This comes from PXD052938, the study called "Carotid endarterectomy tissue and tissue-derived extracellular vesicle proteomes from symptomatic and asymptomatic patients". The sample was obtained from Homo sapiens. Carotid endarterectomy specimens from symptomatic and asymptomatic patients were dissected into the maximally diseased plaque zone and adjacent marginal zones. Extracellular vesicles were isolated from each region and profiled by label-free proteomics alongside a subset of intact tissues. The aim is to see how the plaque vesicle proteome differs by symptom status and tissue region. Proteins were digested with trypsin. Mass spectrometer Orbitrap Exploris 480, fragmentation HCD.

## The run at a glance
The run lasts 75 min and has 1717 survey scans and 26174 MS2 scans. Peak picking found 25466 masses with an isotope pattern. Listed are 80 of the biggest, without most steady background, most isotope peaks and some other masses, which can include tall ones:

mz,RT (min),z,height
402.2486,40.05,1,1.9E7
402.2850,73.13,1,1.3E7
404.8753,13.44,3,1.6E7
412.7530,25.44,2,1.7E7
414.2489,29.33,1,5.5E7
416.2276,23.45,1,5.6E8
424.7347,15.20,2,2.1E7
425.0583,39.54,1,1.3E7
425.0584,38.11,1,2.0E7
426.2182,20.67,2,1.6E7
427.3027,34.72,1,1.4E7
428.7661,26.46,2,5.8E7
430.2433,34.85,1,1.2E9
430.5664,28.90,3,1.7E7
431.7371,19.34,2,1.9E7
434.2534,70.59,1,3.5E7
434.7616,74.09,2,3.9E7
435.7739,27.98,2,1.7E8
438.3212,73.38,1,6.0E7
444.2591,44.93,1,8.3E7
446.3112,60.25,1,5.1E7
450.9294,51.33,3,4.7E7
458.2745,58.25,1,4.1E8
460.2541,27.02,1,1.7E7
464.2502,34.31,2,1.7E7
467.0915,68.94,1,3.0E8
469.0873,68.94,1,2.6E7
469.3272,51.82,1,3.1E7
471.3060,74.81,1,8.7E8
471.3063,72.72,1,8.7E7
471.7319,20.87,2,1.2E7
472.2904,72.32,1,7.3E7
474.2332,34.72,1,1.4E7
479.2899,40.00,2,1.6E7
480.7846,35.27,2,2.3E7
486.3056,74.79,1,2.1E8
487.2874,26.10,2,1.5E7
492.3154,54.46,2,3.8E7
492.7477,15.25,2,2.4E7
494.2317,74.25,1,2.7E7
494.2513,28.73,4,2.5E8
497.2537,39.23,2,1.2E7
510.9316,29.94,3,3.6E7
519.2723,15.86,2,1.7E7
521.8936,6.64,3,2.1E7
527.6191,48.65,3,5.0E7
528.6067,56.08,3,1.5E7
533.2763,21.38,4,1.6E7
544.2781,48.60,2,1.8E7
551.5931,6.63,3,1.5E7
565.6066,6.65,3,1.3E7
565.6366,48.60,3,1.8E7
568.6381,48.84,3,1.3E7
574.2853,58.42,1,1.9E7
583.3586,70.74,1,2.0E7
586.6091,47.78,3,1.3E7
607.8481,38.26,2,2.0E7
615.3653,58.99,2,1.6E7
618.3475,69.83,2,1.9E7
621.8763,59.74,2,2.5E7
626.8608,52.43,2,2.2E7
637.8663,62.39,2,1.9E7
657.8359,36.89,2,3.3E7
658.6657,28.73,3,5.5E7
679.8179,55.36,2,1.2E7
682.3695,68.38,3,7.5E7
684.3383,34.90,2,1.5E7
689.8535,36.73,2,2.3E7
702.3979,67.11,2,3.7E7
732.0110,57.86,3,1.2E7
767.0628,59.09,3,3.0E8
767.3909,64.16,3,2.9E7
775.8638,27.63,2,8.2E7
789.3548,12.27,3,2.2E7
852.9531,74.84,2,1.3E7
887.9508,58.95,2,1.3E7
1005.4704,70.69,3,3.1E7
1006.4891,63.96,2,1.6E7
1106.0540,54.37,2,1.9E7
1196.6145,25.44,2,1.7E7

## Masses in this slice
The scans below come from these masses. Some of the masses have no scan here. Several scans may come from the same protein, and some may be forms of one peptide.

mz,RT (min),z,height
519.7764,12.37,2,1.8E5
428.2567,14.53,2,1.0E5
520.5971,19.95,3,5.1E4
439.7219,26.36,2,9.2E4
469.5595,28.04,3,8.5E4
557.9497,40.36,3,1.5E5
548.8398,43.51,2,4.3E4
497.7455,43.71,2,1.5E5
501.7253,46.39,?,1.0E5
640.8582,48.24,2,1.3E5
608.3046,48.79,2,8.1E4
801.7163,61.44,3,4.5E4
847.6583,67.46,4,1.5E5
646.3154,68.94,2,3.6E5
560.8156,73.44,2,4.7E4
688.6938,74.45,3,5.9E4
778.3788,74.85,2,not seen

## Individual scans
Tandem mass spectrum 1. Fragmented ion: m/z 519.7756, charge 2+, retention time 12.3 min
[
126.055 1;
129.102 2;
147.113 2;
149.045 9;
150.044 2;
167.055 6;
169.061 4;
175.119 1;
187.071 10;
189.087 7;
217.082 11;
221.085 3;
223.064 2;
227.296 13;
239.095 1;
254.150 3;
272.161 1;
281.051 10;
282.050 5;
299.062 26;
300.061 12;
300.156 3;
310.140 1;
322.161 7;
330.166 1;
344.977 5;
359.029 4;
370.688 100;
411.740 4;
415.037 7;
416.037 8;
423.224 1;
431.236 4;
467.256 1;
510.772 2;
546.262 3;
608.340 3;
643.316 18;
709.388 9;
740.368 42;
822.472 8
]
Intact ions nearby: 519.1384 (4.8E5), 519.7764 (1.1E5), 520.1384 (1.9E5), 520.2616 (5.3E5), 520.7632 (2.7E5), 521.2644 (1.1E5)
Marked peaks: 129.102 = y1-H2O | 147.113 = y1 | 189.087 = a2 | 217.082 = b2 | 300.156 = b6-NH3++ | 330.166 = b3 | 411.740 = y7++ | 423.224 = y3 | 467.256 = y8-H2O++ | 510.772 = prec-H2O++ | 608.340 = y5 | 709.388 = y6 | 822.472 = y7
Peptide matches:
1. SELTGKFEK: 0.90
Protein: Annexin A5 (ANXA5, P08758)
Further peaks fit a co-eluting peptide: EGIPPDQQR (2+, m/z 520.26): 175.119 = y1 | 187.071 = b2 | 431.236 = y3 | 546.262 = y4 | 643.316 = y5 | 740.368 = y6

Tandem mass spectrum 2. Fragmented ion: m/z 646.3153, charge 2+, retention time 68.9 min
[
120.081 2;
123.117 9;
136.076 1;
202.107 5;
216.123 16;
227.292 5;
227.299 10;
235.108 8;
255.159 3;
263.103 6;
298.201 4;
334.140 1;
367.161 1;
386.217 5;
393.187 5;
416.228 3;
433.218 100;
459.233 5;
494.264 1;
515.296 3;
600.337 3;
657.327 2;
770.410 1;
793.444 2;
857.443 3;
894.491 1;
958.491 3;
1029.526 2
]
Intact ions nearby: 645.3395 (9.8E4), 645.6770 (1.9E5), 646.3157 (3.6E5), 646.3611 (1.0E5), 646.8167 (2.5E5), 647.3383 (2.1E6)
Marked peaks: 120.081 = imm. F | 136.076 = imm. Y | 235.108 = a2 | 263.103 = b2 | 334.140 = b3 | 494.264 = y4 | 657.327 = y5 | 770.410 = y6 | 793.444 = y7-CH4SO | 857.443 = y7 | 894.491 = y8-CH4SO | 958.491 = y8 | 1029.526 = y9
Peptide matches:
1. N[+0.9840]FATSLYSM[+15.9949]IK: 0.95
Protein: Annexin A5 (ANXA5, P08758)

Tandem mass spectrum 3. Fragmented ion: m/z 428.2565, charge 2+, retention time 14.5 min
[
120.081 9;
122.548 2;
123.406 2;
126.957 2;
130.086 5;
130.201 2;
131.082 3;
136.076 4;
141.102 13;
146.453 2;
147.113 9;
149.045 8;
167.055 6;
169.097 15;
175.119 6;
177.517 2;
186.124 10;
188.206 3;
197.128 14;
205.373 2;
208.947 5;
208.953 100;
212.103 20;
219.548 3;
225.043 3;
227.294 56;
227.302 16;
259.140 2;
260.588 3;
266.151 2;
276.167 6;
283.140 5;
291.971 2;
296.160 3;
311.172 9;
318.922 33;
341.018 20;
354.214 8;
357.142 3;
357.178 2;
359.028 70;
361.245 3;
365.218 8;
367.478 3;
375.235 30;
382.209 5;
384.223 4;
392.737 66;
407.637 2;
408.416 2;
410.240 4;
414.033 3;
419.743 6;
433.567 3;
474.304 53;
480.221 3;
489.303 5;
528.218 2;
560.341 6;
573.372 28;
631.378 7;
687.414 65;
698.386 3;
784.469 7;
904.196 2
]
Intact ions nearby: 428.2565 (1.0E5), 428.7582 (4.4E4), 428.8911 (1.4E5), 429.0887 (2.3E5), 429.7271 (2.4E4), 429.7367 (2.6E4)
Marked peaks: 141.102 = a2 | 169.097 = b2 | 175.119 = y1 | 259.140 = y2-NH3 | 276.167 = y2 | 283.140 = b3 | 311.172 = int(PNV) | 354.214 = a4 | 375.235 = y3 | 382.209 = b4 | 384.223 = y7-NH3++ | 392.737 = y7++ | 410.240 = int(PNVV) | 419.743 = prec-NH3++ | 474.304 = y4 | 573.372 = y5 | 687.414 = y6 | 784.469 = y7
Peptide matches:
1. APNVVVTR: 0.99
Protein: Rho GDP-dissociation inhibitor 2 (ARHGDIB, P52566)

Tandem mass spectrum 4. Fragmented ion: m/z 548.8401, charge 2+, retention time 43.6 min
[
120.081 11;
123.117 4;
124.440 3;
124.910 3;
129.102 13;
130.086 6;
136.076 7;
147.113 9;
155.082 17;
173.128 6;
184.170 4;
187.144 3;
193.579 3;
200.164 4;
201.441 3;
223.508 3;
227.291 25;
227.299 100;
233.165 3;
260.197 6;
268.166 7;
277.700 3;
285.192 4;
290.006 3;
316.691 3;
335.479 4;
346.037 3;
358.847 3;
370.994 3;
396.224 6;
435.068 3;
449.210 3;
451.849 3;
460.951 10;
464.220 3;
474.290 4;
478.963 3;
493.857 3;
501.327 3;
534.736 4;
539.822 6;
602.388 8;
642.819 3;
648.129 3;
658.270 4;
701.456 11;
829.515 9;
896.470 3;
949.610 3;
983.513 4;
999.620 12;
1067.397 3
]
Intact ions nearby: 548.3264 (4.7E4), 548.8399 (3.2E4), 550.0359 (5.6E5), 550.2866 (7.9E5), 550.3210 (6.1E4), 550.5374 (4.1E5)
Marked peaks: 129.102 = y1-H2O | 130.086 = y1-NH3 | 147.113 = y1 | 155.082 = b2 | 260.197 = y2 | 268.166 = b3 | 396.224 = b4 | 602.388 = y6 | 701.456 = y7 | 829.515 = y8 | 999.620 = y10
Peptide matches:
1. PGIQVVSVGIK: 0.99
Protein: Collagen alpha-1(VI) chain (COL6A1, P12109)

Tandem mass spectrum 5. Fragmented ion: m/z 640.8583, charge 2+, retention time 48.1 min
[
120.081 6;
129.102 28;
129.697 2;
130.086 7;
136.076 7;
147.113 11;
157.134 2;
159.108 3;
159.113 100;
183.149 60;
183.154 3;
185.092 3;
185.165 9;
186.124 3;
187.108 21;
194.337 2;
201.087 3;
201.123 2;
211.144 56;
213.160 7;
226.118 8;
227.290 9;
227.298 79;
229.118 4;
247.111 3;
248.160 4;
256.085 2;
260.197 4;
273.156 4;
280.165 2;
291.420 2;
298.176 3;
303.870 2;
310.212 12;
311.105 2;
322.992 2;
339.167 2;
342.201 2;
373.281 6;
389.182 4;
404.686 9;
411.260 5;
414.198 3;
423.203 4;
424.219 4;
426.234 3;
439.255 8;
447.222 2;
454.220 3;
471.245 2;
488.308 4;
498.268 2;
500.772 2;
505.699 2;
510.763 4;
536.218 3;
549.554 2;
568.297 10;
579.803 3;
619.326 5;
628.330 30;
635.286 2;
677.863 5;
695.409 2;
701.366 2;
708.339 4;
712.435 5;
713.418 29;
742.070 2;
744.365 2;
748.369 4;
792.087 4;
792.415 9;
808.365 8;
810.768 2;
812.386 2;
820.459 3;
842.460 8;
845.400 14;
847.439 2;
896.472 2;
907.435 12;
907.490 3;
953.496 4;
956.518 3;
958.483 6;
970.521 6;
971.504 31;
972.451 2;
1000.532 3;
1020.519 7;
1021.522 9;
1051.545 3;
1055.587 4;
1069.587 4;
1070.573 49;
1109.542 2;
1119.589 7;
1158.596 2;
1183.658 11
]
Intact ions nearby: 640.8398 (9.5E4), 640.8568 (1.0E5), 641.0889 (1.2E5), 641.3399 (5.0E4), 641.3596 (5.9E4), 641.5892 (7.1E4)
Marked peaks: 129.102 = y1-H2O | 130.086 = y1-NH3 | 147.113 = y1 | 183.149 = a2 | 211.144 = b2 | 260.197 = y2 | 298.176 = a3 | 342.201 = int(LDI) | 373.281 = y3 | 471.245 = int(ELDI) | 488.308 = y4 | 1021.522 = b9 | 1070.573 = y9 | 1183.658 = y10
Peptide matches:
1. PLDPQELDILK: 0.99
Protein: Epidermal growth factor receptor (EGFR, P00533)

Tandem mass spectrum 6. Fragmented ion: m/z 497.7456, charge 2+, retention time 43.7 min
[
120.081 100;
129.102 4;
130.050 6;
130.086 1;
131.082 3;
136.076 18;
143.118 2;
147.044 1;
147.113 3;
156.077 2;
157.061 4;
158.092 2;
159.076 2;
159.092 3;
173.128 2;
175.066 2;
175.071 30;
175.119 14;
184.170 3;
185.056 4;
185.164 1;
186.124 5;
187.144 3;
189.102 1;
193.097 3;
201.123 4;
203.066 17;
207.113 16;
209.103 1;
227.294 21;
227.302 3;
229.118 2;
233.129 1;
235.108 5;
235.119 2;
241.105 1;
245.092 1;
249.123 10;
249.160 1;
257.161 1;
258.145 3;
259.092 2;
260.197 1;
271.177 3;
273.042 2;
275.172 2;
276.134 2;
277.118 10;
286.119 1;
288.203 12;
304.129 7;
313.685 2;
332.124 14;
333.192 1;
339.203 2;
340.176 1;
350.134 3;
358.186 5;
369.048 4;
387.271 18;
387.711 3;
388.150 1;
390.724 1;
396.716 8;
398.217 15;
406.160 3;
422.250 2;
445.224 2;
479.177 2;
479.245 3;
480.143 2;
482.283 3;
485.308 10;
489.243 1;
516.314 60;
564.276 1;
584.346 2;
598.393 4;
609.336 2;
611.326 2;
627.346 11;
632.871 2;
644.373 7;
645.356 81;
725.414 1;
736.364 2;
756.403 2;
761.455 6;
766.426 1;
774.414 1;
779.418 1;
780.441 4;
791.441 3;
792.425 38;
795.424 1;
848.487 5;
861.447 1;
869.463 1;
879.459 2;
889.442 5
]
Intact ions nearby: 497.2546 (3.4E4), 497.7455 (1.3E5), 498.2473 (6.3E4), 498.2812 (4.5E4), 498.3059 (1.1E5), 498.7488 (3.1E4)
Marked peaks: 136.076 = imm. Y | 158.092 = y1-NH3 | 159.076 = a2 | 175.119 = y1 | 257.161 = y2-NH3 | 332.124 = b3-H2O | 350.134 = b3 | 387.271 = y3 | 479.177 = b4 | 516.314 = y4 | 627.346 = y5-H2O | 645.356 = y5 | 861.447 = y7-H2O | 879.459 = y7
Peptide matches:
1. DAYEEIVR: 0.95
Protein: Ankyrin repeat domain-containing protein 24 (ANKRD24, Q8TF21)
Further peaks fit a co-eluting peptide: FSYLPIQK (2+, m/z 498.28): 147.113 = y1 | 235.108 = b2 | 275.172 = y2 | 485.308 = y4 | 598.393 = y5 | 761.455 = y6 | 848.487 = y7

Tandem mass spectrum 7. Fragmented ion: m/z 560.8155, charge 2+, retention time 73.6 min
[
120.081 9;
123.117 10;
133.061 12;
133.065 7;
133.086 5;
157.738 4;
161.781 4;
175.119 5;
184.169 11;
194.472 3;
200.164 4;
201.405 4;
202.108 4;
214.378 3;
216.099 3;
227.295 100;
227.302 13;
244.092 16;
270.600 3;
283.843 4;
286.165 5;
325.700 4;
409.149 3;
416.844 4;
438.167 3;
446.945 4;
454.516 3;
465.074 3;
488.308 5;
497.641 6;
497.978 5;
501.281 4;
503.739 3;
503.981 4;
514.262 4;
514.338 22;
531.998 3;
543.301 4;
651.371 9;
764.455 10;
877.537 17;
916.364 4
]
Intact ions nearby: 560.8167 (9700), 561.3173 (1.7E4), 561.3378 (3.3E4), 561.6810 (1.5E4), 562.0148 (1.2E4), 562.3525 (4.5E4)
Marked peaks: 216.099 = a2 | 244.092 = b2 | 488.308 = y4 | 651.371 = y5 | 764.455 = y6 | 877.537 = y7
Peptide matches:
1. DQLIYN[+0.9840]LLK: 0.95
Protein: L-lactate dehydrogenase A chain (LDHA, P00338)

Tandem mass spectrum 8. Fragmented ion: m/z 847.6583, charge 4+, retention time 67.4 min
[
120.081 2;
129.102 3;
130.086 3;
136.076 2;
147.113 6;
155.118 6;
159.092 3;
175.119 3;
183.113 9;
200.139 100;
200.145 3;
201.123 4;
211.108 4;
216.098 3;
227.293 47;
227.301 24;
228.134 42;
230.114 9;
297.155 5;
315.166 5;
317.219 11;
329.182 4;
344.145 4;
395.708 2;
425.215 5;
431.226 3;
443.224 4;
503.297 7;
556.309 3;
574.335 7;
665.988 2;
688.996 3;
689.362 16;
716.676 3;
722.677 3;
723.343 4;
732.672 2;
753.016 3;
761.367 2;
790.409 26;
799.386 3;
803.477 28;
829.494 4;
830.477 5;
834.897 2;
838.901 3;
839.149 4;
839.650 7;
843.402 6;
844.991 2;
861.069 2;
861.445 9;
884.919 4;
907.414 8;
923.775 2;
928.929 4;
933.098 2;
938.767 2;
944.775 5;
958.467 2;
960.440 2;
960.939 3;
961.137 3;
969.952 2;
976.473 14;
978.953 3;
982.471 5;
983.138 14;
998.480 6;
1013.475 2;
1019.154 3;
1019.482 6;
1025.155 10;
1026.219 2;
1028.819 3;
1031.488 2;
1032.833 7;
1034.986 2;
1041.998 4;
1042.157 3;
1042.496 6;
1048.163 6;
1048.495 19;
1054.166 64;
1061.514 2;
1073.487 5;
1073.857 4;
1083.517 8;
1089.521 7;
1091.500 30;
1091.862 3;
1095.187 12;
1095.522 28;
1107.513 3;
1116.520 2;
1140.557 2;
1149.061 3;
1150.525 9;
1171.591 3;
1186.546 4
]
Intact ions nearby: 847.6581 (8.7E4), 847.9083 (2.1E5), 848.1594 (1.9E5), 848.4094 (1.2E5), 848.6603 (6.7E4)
Marked peaks: 129.102 = y1-H2O | 130.086 = y1-NH3 | 147.113 = y1 | 159.092 = imm. W | 183.113 = int(LS-H2O) | 200.139 = a2 | 201.123 = int(LS) | 211.108 = b2-NH3 | 216.098 = int(SQ) | 228.134 = b2 | 297.155 = b3-H2O | 315.166 = b3 | 317.219 = y3 | 329.182 = int(LSQ) | 344.145 = int(LDD) | 395.708 = y7++ | 425.215 = b4-H2O | 431.226 = y8++ | 443.224 = b4 | 503.297 = y4 | 556.309 = b5 | 574.335 = y5 | 665.988 = b17+++ | 689.362 = y6 | 790.409 = y7 | 843.402 = prec-NH3++++ | 861.445 = y8 | 938.767 = b25+++ | 944.775 = y25+++ | 958.467 = y9-H2O | 976.473 = y9 | 982.471 = y26+++ | 998.480 = b17++ | 1025.155 = y27+++ | 1041.998 = b18++ | 1042.496 = b18++ M+1 | 1054.166 = y28+++ | 1073.487 = y10-H2O | 1083.517 = b19-H2O++ | 1091.500 = y10 | 1091.862 = y29+++ | 1107.513 = y20-H2O++ | 1116.520 = y20++ | 1140.557 = b20-NH3++ | 1149.061 = b20++
Peptide matches:
1. NLSQILSDREEIAHNM[+15.9949]QSTLDDATDAWGIK: 0.99
Protein: Stomatin (STOM, P27105)

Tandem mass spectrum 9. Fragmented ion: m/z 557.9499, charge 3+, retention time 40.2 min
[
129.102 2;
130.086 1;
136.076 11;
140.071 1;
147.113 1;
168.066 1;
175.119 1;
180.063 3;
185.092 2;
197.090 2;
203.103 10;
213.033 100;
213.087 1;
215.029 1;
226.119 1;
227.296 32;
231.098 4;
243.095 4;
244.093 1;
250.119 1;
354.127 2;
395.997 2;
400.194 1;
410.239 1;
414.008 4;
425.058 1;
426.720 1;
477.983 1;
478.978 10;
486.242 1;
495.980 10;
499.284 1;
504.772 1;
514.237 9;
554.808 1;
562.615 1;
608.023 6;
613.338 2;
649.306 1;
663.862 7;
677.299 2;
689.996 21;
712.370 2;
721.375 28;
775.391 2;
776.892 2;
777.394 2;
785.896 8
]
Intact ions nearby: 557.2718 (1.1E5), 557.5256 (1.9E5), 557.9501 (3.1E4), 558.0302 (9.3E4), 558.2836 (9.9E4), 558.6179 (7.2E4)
Marked peaks: 136.076 = imm. Y | 175.119 = y1 | 203.103 = a2 | 213.087 = b2-H2O | 231.098 = b2 | 426.720 = y6++ | 613.338 = y9++ | 663.862 = y10++ | 712.370 = y11-H2O++ | 721.375 = y11++ | 776.892 = y12-H2O++ | 777.394 = y12-H2O++ M+1 | 785.896 = y12++
Peptide matches:
1. TEDTIFLREYQTR: 0.99
Protein: Alpha-1-acid glycoprotein 1 (ORM1, P02763) (or a close relative)

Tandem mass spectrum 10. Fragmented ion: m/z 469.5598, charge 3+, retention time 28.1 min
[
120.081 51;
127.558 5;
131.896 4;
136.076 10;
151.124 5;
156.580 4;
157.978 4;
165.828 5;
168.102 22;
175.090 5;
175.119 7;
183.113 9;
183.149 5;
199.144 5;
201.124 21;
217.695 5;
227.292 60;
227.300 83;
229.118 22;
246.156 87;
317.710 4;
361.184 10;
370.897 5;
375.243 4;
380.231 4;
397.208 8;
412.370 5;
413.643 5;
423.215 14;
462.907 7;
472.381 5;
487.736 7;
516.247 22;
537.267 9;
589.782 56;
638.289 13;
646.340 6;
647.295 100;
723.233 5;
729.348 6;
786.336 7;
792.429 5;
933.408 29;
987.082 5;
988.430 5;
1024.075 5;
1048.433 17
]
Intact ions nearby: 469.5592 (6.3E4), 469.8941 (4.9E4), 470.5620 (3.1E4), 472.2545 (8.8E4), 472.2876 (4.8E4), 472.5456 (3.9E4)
Marked peaks: 120.081 = imm. F | 175.119 = y1 | 201.124 = a2 | 229.118 = b2 | 246.156 = y2 | 361.184 = y3 | 423.215 = y8++ | 487.736 = y9++ | 516.247 = y10++ | 589.782 = y11++ | 638.289 = y12-H2O++ | 647.295 = y12++
Peptide matches:
1. IDFGEAARADDAR: 0.99
Protein: Guanine nucleotide-binding protein G(i) subunit alpha-3 (GNAI3, P08754)

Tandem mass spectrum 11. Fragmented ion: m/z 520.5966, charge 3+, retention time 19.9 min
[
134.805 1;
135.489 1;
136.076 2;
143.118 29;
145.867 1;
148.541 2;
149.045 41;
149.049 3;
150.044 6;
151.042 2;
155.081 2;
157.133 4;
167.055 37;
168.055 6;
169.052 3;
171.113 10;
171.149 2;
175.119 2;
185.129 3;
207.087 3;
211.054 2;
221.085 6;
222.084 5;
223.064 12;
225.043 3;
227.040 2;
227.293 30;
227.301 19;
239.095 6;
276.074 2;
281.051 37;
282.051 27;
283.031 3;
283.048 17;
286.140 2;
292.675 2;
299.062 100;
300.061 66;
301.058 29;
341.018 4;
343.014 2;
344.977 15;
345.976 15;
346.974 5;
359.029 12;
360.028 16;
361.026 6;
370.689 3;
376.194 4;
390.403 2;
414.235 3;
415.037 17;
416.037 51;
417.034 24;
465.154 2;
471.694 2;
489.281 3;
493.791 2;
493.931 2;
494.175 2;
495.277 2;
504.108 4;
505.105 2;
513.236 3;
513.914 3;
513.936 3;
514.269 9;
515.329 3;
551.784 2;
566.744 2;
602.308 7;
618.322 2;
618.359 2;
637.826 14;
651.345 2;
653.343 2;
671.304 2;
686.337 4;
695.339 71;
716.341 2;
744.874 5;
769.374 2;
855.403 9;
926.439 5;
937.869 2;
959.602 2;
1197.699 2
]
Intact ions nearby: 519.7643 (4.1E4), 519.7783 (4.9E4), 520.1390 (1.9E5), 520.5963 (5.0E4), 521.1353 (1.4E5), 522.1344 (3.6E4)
Marked peaks: 143.118 = a2 | 171.113 = b2 | 175.119 = y1 | 286.140 = b3 | 376.194 = y3 | 489.281 = y4 | 551.784 = y9++ | 602.308 = y10++ | 618.322 = y5 | 637.826 = y11++ | 686.337 = y12-H2O++ | 695.339 = y12++ | 744.874 = y13++
Peptide matches:
1. AVDATREAQELNSR: 0.99
Protein: Laminin subunit alpha-5 (LAMA5, O15230)

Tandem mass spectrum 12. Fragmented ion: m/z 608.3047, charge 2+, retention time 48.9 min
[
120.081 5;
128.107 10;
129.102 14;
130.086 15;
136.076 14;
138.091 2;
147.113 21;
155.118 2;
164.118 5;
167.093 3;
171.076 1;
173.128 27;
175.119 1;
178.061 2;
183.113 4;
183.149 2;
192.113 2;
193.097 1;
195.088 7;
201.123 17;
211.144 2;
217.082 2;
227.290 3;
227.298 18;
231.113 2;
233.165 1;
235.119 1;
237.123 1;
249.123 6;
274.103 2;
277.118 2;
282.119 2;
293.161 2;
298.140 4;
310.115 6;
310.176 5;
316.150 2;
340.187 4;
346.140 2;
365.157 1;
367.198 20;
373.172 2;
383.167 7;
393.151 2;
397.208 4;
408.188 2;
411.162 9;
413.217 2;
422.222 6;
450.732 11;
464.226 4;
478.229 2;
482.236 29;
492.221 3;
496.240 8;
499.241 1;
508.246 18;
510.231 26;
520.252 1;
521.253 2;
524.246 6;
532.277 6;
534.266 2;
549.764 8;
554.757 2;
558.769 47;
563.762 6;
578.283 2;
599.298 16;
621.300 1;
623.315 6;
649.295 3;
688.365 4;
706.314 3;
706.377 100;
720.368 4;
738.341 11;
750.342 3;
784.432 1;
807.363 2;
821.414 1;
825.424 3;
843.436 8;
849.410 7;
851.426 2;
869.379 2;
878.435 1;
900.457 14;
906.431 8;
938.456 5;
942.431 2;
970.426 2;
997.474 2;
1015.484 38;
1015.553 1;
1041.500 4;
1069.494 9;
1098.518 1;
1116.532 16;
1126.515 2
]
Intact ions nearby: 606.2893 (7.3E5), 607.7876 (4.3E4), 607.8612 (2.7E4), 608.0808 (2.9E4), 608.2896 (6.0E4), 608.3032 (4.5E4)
Marked peaks: 129.102 = y1-H2O | 130.086 = y1-NH3 | 136.076 = imm. Y | 147.113 = y1 | 167.093 = int(GH-CO) | 173.128 = a2 | 183.113 = b2-H2O | 183.149 = int(PL-CO) | 195.088 = int(GH) | 201.123 = b2 | 211.144 = int(PL) | 217.082 = int(TD) | 235.119 = int(HP) | 274.103 = int(TDG) | 298.140 = b3-H2O | 310.115 = int(DGH) | 310.176 = y2 | 316.150 = b3 | 340.187 = int(PLE) | 367.198 = y3 | 373.172 = b4 | 397.208 = int(PLEG) | 411.162 = int(TDGH) | 413.217 = y7-H2O++ | 422.222 = y7++ | 450.732 = y8++ | 478.229 = y4-H2O | 482.236 = a5 | 492.221 = b5-H2O | 496.240 = y4 | 499.241 = y9-H2O++ | 508.246 = y9++ | 510.231 = b5 | 549.764 = y10-H2O++ | 558.769 = y10++ | 599.298 = prec-H2O++ | 688.365 = y6-H2O | 706.377 = y6 | 720.368 = b7 | 821.414 = a8 | 825.424 = y7-H2O | 843.436 = y7 | 849.410 = b8 | 878.435 = a9 | 900.457 = y8 | 906.431 = b9 | 997.474 = y9-H2O | 1015.484 = y9 | 1041.500 = a10 | 1069.494 = b10 | 1098.518 = y10-H2O | 1116.532 = y10
Peptide matches:
1. VTDGHPLEGYK: 0.99
Protein: Collagen alpha-1(VI) chain (COL6A1, P12109)

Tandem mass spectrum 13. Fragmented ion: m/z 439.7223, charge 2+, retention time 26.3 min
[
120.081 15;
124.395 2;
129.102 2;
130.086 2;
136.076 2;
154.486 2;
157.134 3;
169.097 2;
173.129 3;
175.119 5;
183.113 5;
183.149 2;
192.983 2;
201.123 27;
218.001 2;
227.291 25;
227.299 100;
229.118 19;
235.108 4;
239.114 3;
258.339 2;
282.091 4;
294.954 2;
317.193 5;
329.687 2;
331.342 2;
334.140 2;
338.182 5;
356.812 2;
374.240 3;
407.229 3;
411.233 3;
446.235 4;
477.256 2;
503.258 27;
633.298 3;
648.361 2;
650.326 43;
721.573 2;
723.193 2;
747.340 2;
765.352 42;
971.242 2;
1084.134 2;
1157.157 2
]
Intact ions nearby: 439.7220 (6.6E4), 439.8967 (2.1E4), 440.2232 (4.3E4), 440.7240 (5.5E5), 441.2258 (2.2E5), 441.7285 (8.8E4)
Marked peaks: 120.081 = imm. F | 175.119 = y1 | 201.123 = a2 | 229.118 = b2 | 317.193 = y3 | 334.140 = int(FGE) | 446.235 = y4 | 503.258 = y5 | 650.326 = y6 | 747.340 = y7-H2O | 765.352 = y7
Peptide matches:
1. IDFGEAAR: 0.99
Protein: Guanine nucleotide-binding protein G(i) subunit alpha-3 (GNAI3, P08754)

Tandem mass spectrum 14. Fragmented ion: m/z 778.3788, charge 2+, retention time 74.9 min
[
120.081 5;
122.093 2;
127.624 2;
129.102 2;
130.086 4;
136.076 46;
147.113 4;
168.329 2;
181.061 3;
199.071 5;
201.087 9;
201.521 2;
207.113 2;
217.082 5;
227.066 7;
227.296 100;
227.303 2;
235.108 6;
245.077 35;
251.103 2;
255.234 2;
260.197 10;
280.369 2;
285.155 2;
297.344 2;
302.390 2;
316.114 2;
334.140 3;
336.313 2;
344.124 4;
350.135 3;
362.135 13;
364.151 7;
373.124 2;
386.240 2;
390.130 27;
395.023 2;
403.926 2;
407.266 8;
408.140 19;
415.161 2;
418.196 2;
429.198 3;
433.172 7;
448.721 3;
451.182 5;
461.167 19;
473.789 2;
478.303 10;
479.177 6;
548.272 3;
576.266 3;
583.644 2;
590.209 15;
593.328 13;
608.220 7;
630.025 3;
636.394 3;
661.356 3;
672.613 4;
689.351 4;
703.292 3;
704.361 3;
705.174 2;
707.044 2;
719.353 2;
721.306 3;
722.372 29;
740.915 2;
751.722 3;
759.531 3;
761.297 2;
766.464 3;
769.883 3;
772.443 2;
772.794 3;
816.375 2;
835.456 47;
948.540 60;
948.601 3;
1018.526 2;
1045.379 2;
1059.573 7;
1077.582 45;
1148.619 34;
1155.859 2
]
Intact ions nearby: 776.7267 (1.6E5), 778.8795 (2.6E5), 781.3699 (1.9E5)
Marked peaks: 120.081 = imm. F | 129.102 = y1-H2O | 130.086 = y1-NH3 | 136.076 = imm. Y | 147.113 = y1 | 201.087 = int(AE) | 207.113 = int(YA-CO) | 217.082 = a2 | 227.066 = b2-H2O | 235.108 = int(YA) | 245.077 = b2 | 260.197 = y2 | 316.114 = int(EDA) | 334.140 = int(DAF) | 350.135 = int(N[+0.9840]YA) | 364.151 = int(YAE) | 390.130 = b3-H2O | 407.266 = y3 | 408.140 = b3 | 429.198 = int(LEDA) | 451.182 = a4 | 461.167 = b4-H2O | 478.303 = y4 | 479.177 = b4 | 590.209 = b5-H2O | 593.328 = y5 | 608.220 = b5 | 703.292 = b6-H2O | 704.361 = y6-H2O | 721.306 = b6 | 722.372 = y6 | 816.375 = b7-H2O | 835.456 = y7 | 948.540 = y8 | 1059.573 = y9-H2O | 1077.582 = y9 | 1148.619 = y10
Peptide matches:
1. EN[+0.9840]YAELLEDAFLK: 0.98
Protein: Collagen alpha-1(VI) chain (COL6A1, P12109)

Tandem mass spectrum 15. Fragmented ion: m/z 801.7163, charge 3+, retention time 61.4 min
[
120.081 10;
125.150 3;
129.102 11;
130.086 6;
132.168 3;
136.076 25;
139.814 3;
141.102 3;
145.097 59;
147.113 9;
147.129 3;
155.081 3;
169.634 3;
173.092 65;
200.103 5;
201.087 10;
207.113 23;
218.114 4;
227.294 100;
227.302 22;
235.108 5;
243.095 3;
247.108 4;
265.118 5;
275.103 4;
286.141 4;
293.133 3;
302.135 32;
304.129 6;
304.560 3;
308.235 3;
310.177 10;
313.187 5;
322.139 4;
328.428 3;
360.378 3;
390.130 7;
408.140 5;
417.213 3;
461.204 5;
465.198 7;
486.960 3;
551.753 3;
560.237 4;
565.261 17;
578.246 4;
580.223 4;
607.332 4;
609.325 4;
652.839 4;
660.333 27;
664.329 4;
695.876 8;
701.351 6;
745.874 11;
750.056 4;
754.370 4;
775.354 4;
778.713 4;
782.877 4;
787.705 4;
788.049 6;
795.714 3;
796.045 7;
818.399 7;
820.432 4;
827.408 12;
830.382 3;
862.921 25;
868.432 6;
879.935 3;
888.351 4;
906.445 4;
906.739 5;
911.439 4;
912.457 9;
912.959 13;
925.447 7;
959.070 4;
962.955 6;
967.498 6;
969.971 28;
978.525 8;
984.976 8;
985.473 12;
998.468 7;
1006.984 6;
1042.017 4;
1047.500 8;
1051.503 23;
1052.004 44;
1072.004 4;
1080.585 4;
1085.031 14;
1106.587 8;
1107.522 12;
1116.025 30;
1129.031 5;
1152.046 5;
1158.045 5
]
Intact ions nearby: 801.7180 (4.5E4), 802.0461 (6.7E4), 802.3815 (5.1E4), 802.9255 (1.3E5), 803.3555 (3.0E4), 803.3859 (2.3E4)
Marked peaks: no ion series assigned
Peptide matches: unknown

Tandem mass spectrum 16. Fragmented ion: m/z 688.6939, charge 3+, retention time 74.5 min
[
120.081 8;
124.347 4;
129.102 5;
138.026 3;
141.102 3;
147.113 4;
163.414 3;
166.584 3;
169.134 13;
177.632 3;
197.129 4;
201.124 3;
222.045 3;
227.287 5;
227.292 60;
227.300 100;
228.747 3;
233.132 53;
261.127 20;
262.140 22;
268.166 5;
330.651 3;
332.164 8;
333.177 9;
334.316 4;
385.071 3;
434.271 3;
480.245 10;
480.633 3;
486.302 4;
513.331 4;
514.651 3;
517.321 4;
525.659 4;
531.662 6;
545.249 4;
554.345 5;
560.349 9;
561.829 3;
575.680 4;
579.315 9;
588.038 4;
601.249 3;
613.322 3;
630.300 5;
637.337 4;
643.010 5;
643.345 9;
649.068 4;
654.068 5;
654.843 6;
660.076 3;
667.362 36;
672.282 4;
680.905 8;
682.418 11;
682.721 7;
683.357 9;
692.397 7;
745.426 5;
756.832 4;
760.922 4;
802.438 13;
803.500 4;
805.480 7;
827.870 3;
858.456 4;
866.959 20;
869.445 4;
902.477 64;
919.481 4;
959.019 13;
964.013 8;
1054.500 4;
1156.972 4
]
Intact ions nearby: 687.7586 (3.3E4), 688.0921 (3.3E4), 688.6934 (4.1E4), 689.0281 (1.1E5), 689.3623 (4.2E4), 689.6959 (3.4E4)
Marked peaks: 120.081 = imm. F | 129.102 = y1-H2O | 147.113 = y1 | 197.129 = b2-CH4SO | 233.132 = a2 | 261.127 = b2 | 262.140 = y2 | 268.166 = b3-CH4SO | 332.164 = b3 | 333.177 = y3 | 480.245 = y4 | 545.249 = b9++ | 579.315 = y5 | 630.300 = b11++ | 667.362 = prec-CH4SO+++ | 692.397 = y6 | 802.438 = y14++ | 805.480 = y7 | 866.959 = y15++ | 902.477 = y16++ | 959.019 = y17++
Peptide matches:
1. M[+15.9949]LAEDELRDAVLLVFAN[+0.9840]K: 0.99
Protein: ADP-ribosylation factor 1 (ARF1, P84077) (or a close relative)

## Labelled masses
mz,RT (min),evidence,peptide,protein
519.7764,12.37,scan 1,SELTGKFEK,ANXA5
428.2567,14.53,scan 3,APNVVVTR,ARHGDIB
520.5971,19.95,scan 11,AVDATREAQELNSR,LAMA5
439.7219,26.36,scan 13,IDFGEAAR,GNAI3
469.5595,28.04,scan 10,IDFGEAARADDAR,GNAI3
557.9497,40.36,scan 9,TEDTIFLREYQTR,ORM1 (or a close relative)
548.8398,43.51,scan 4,PGIQVVSVGIK,COL6A1
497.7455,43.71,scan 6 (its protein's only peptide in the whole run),DAYEEIVR,ANKRD24 (rests on one peptide)
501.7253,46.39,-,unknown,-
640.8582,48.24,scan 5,PLDPQELDILK,EGFR
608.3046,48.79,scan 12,VTDGHPLEGYK,COL6A1
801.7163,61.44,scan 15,unknown,-
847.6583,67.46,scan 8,NLSQILSDREEIAHNM[+15.9949]QSTLDDATDAWGIK,STOM
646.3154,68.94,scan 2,N[+0.9840]FATSLYSM[+15.9949]IK,ANXA5
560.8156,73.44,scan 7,DQLIYN[+0.9840]LLK,LDHA
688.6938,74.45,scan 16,M[+15.9949]LAEDELRDAVLLVFAN[+0.9840]K,ARF1 (or a close relative)
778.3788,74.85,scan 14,EN[+0.9840]YAELLEDAFLK,COL6A1

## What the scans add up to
- Scans 1 and 2: 2 peptides of Annexin A5 (ANXA5, P08758). These scans cover residues 71-79 and 291-301 of its 320 residues.
- Scans 4, 12 and 14: 3 peptides of Collagen alpha-1(VI) chain (COL6A1, P12109). These scans cover residues 156-166, 747-757 and 791-803 of its 1028 residues.
- Scans 10 and 13: 2 peptides of Guanine nucleotide-binding protein G(i) subunit alpha-3 (GNAI3, P08754). These scans cover residues 93-105 of its 354 residues.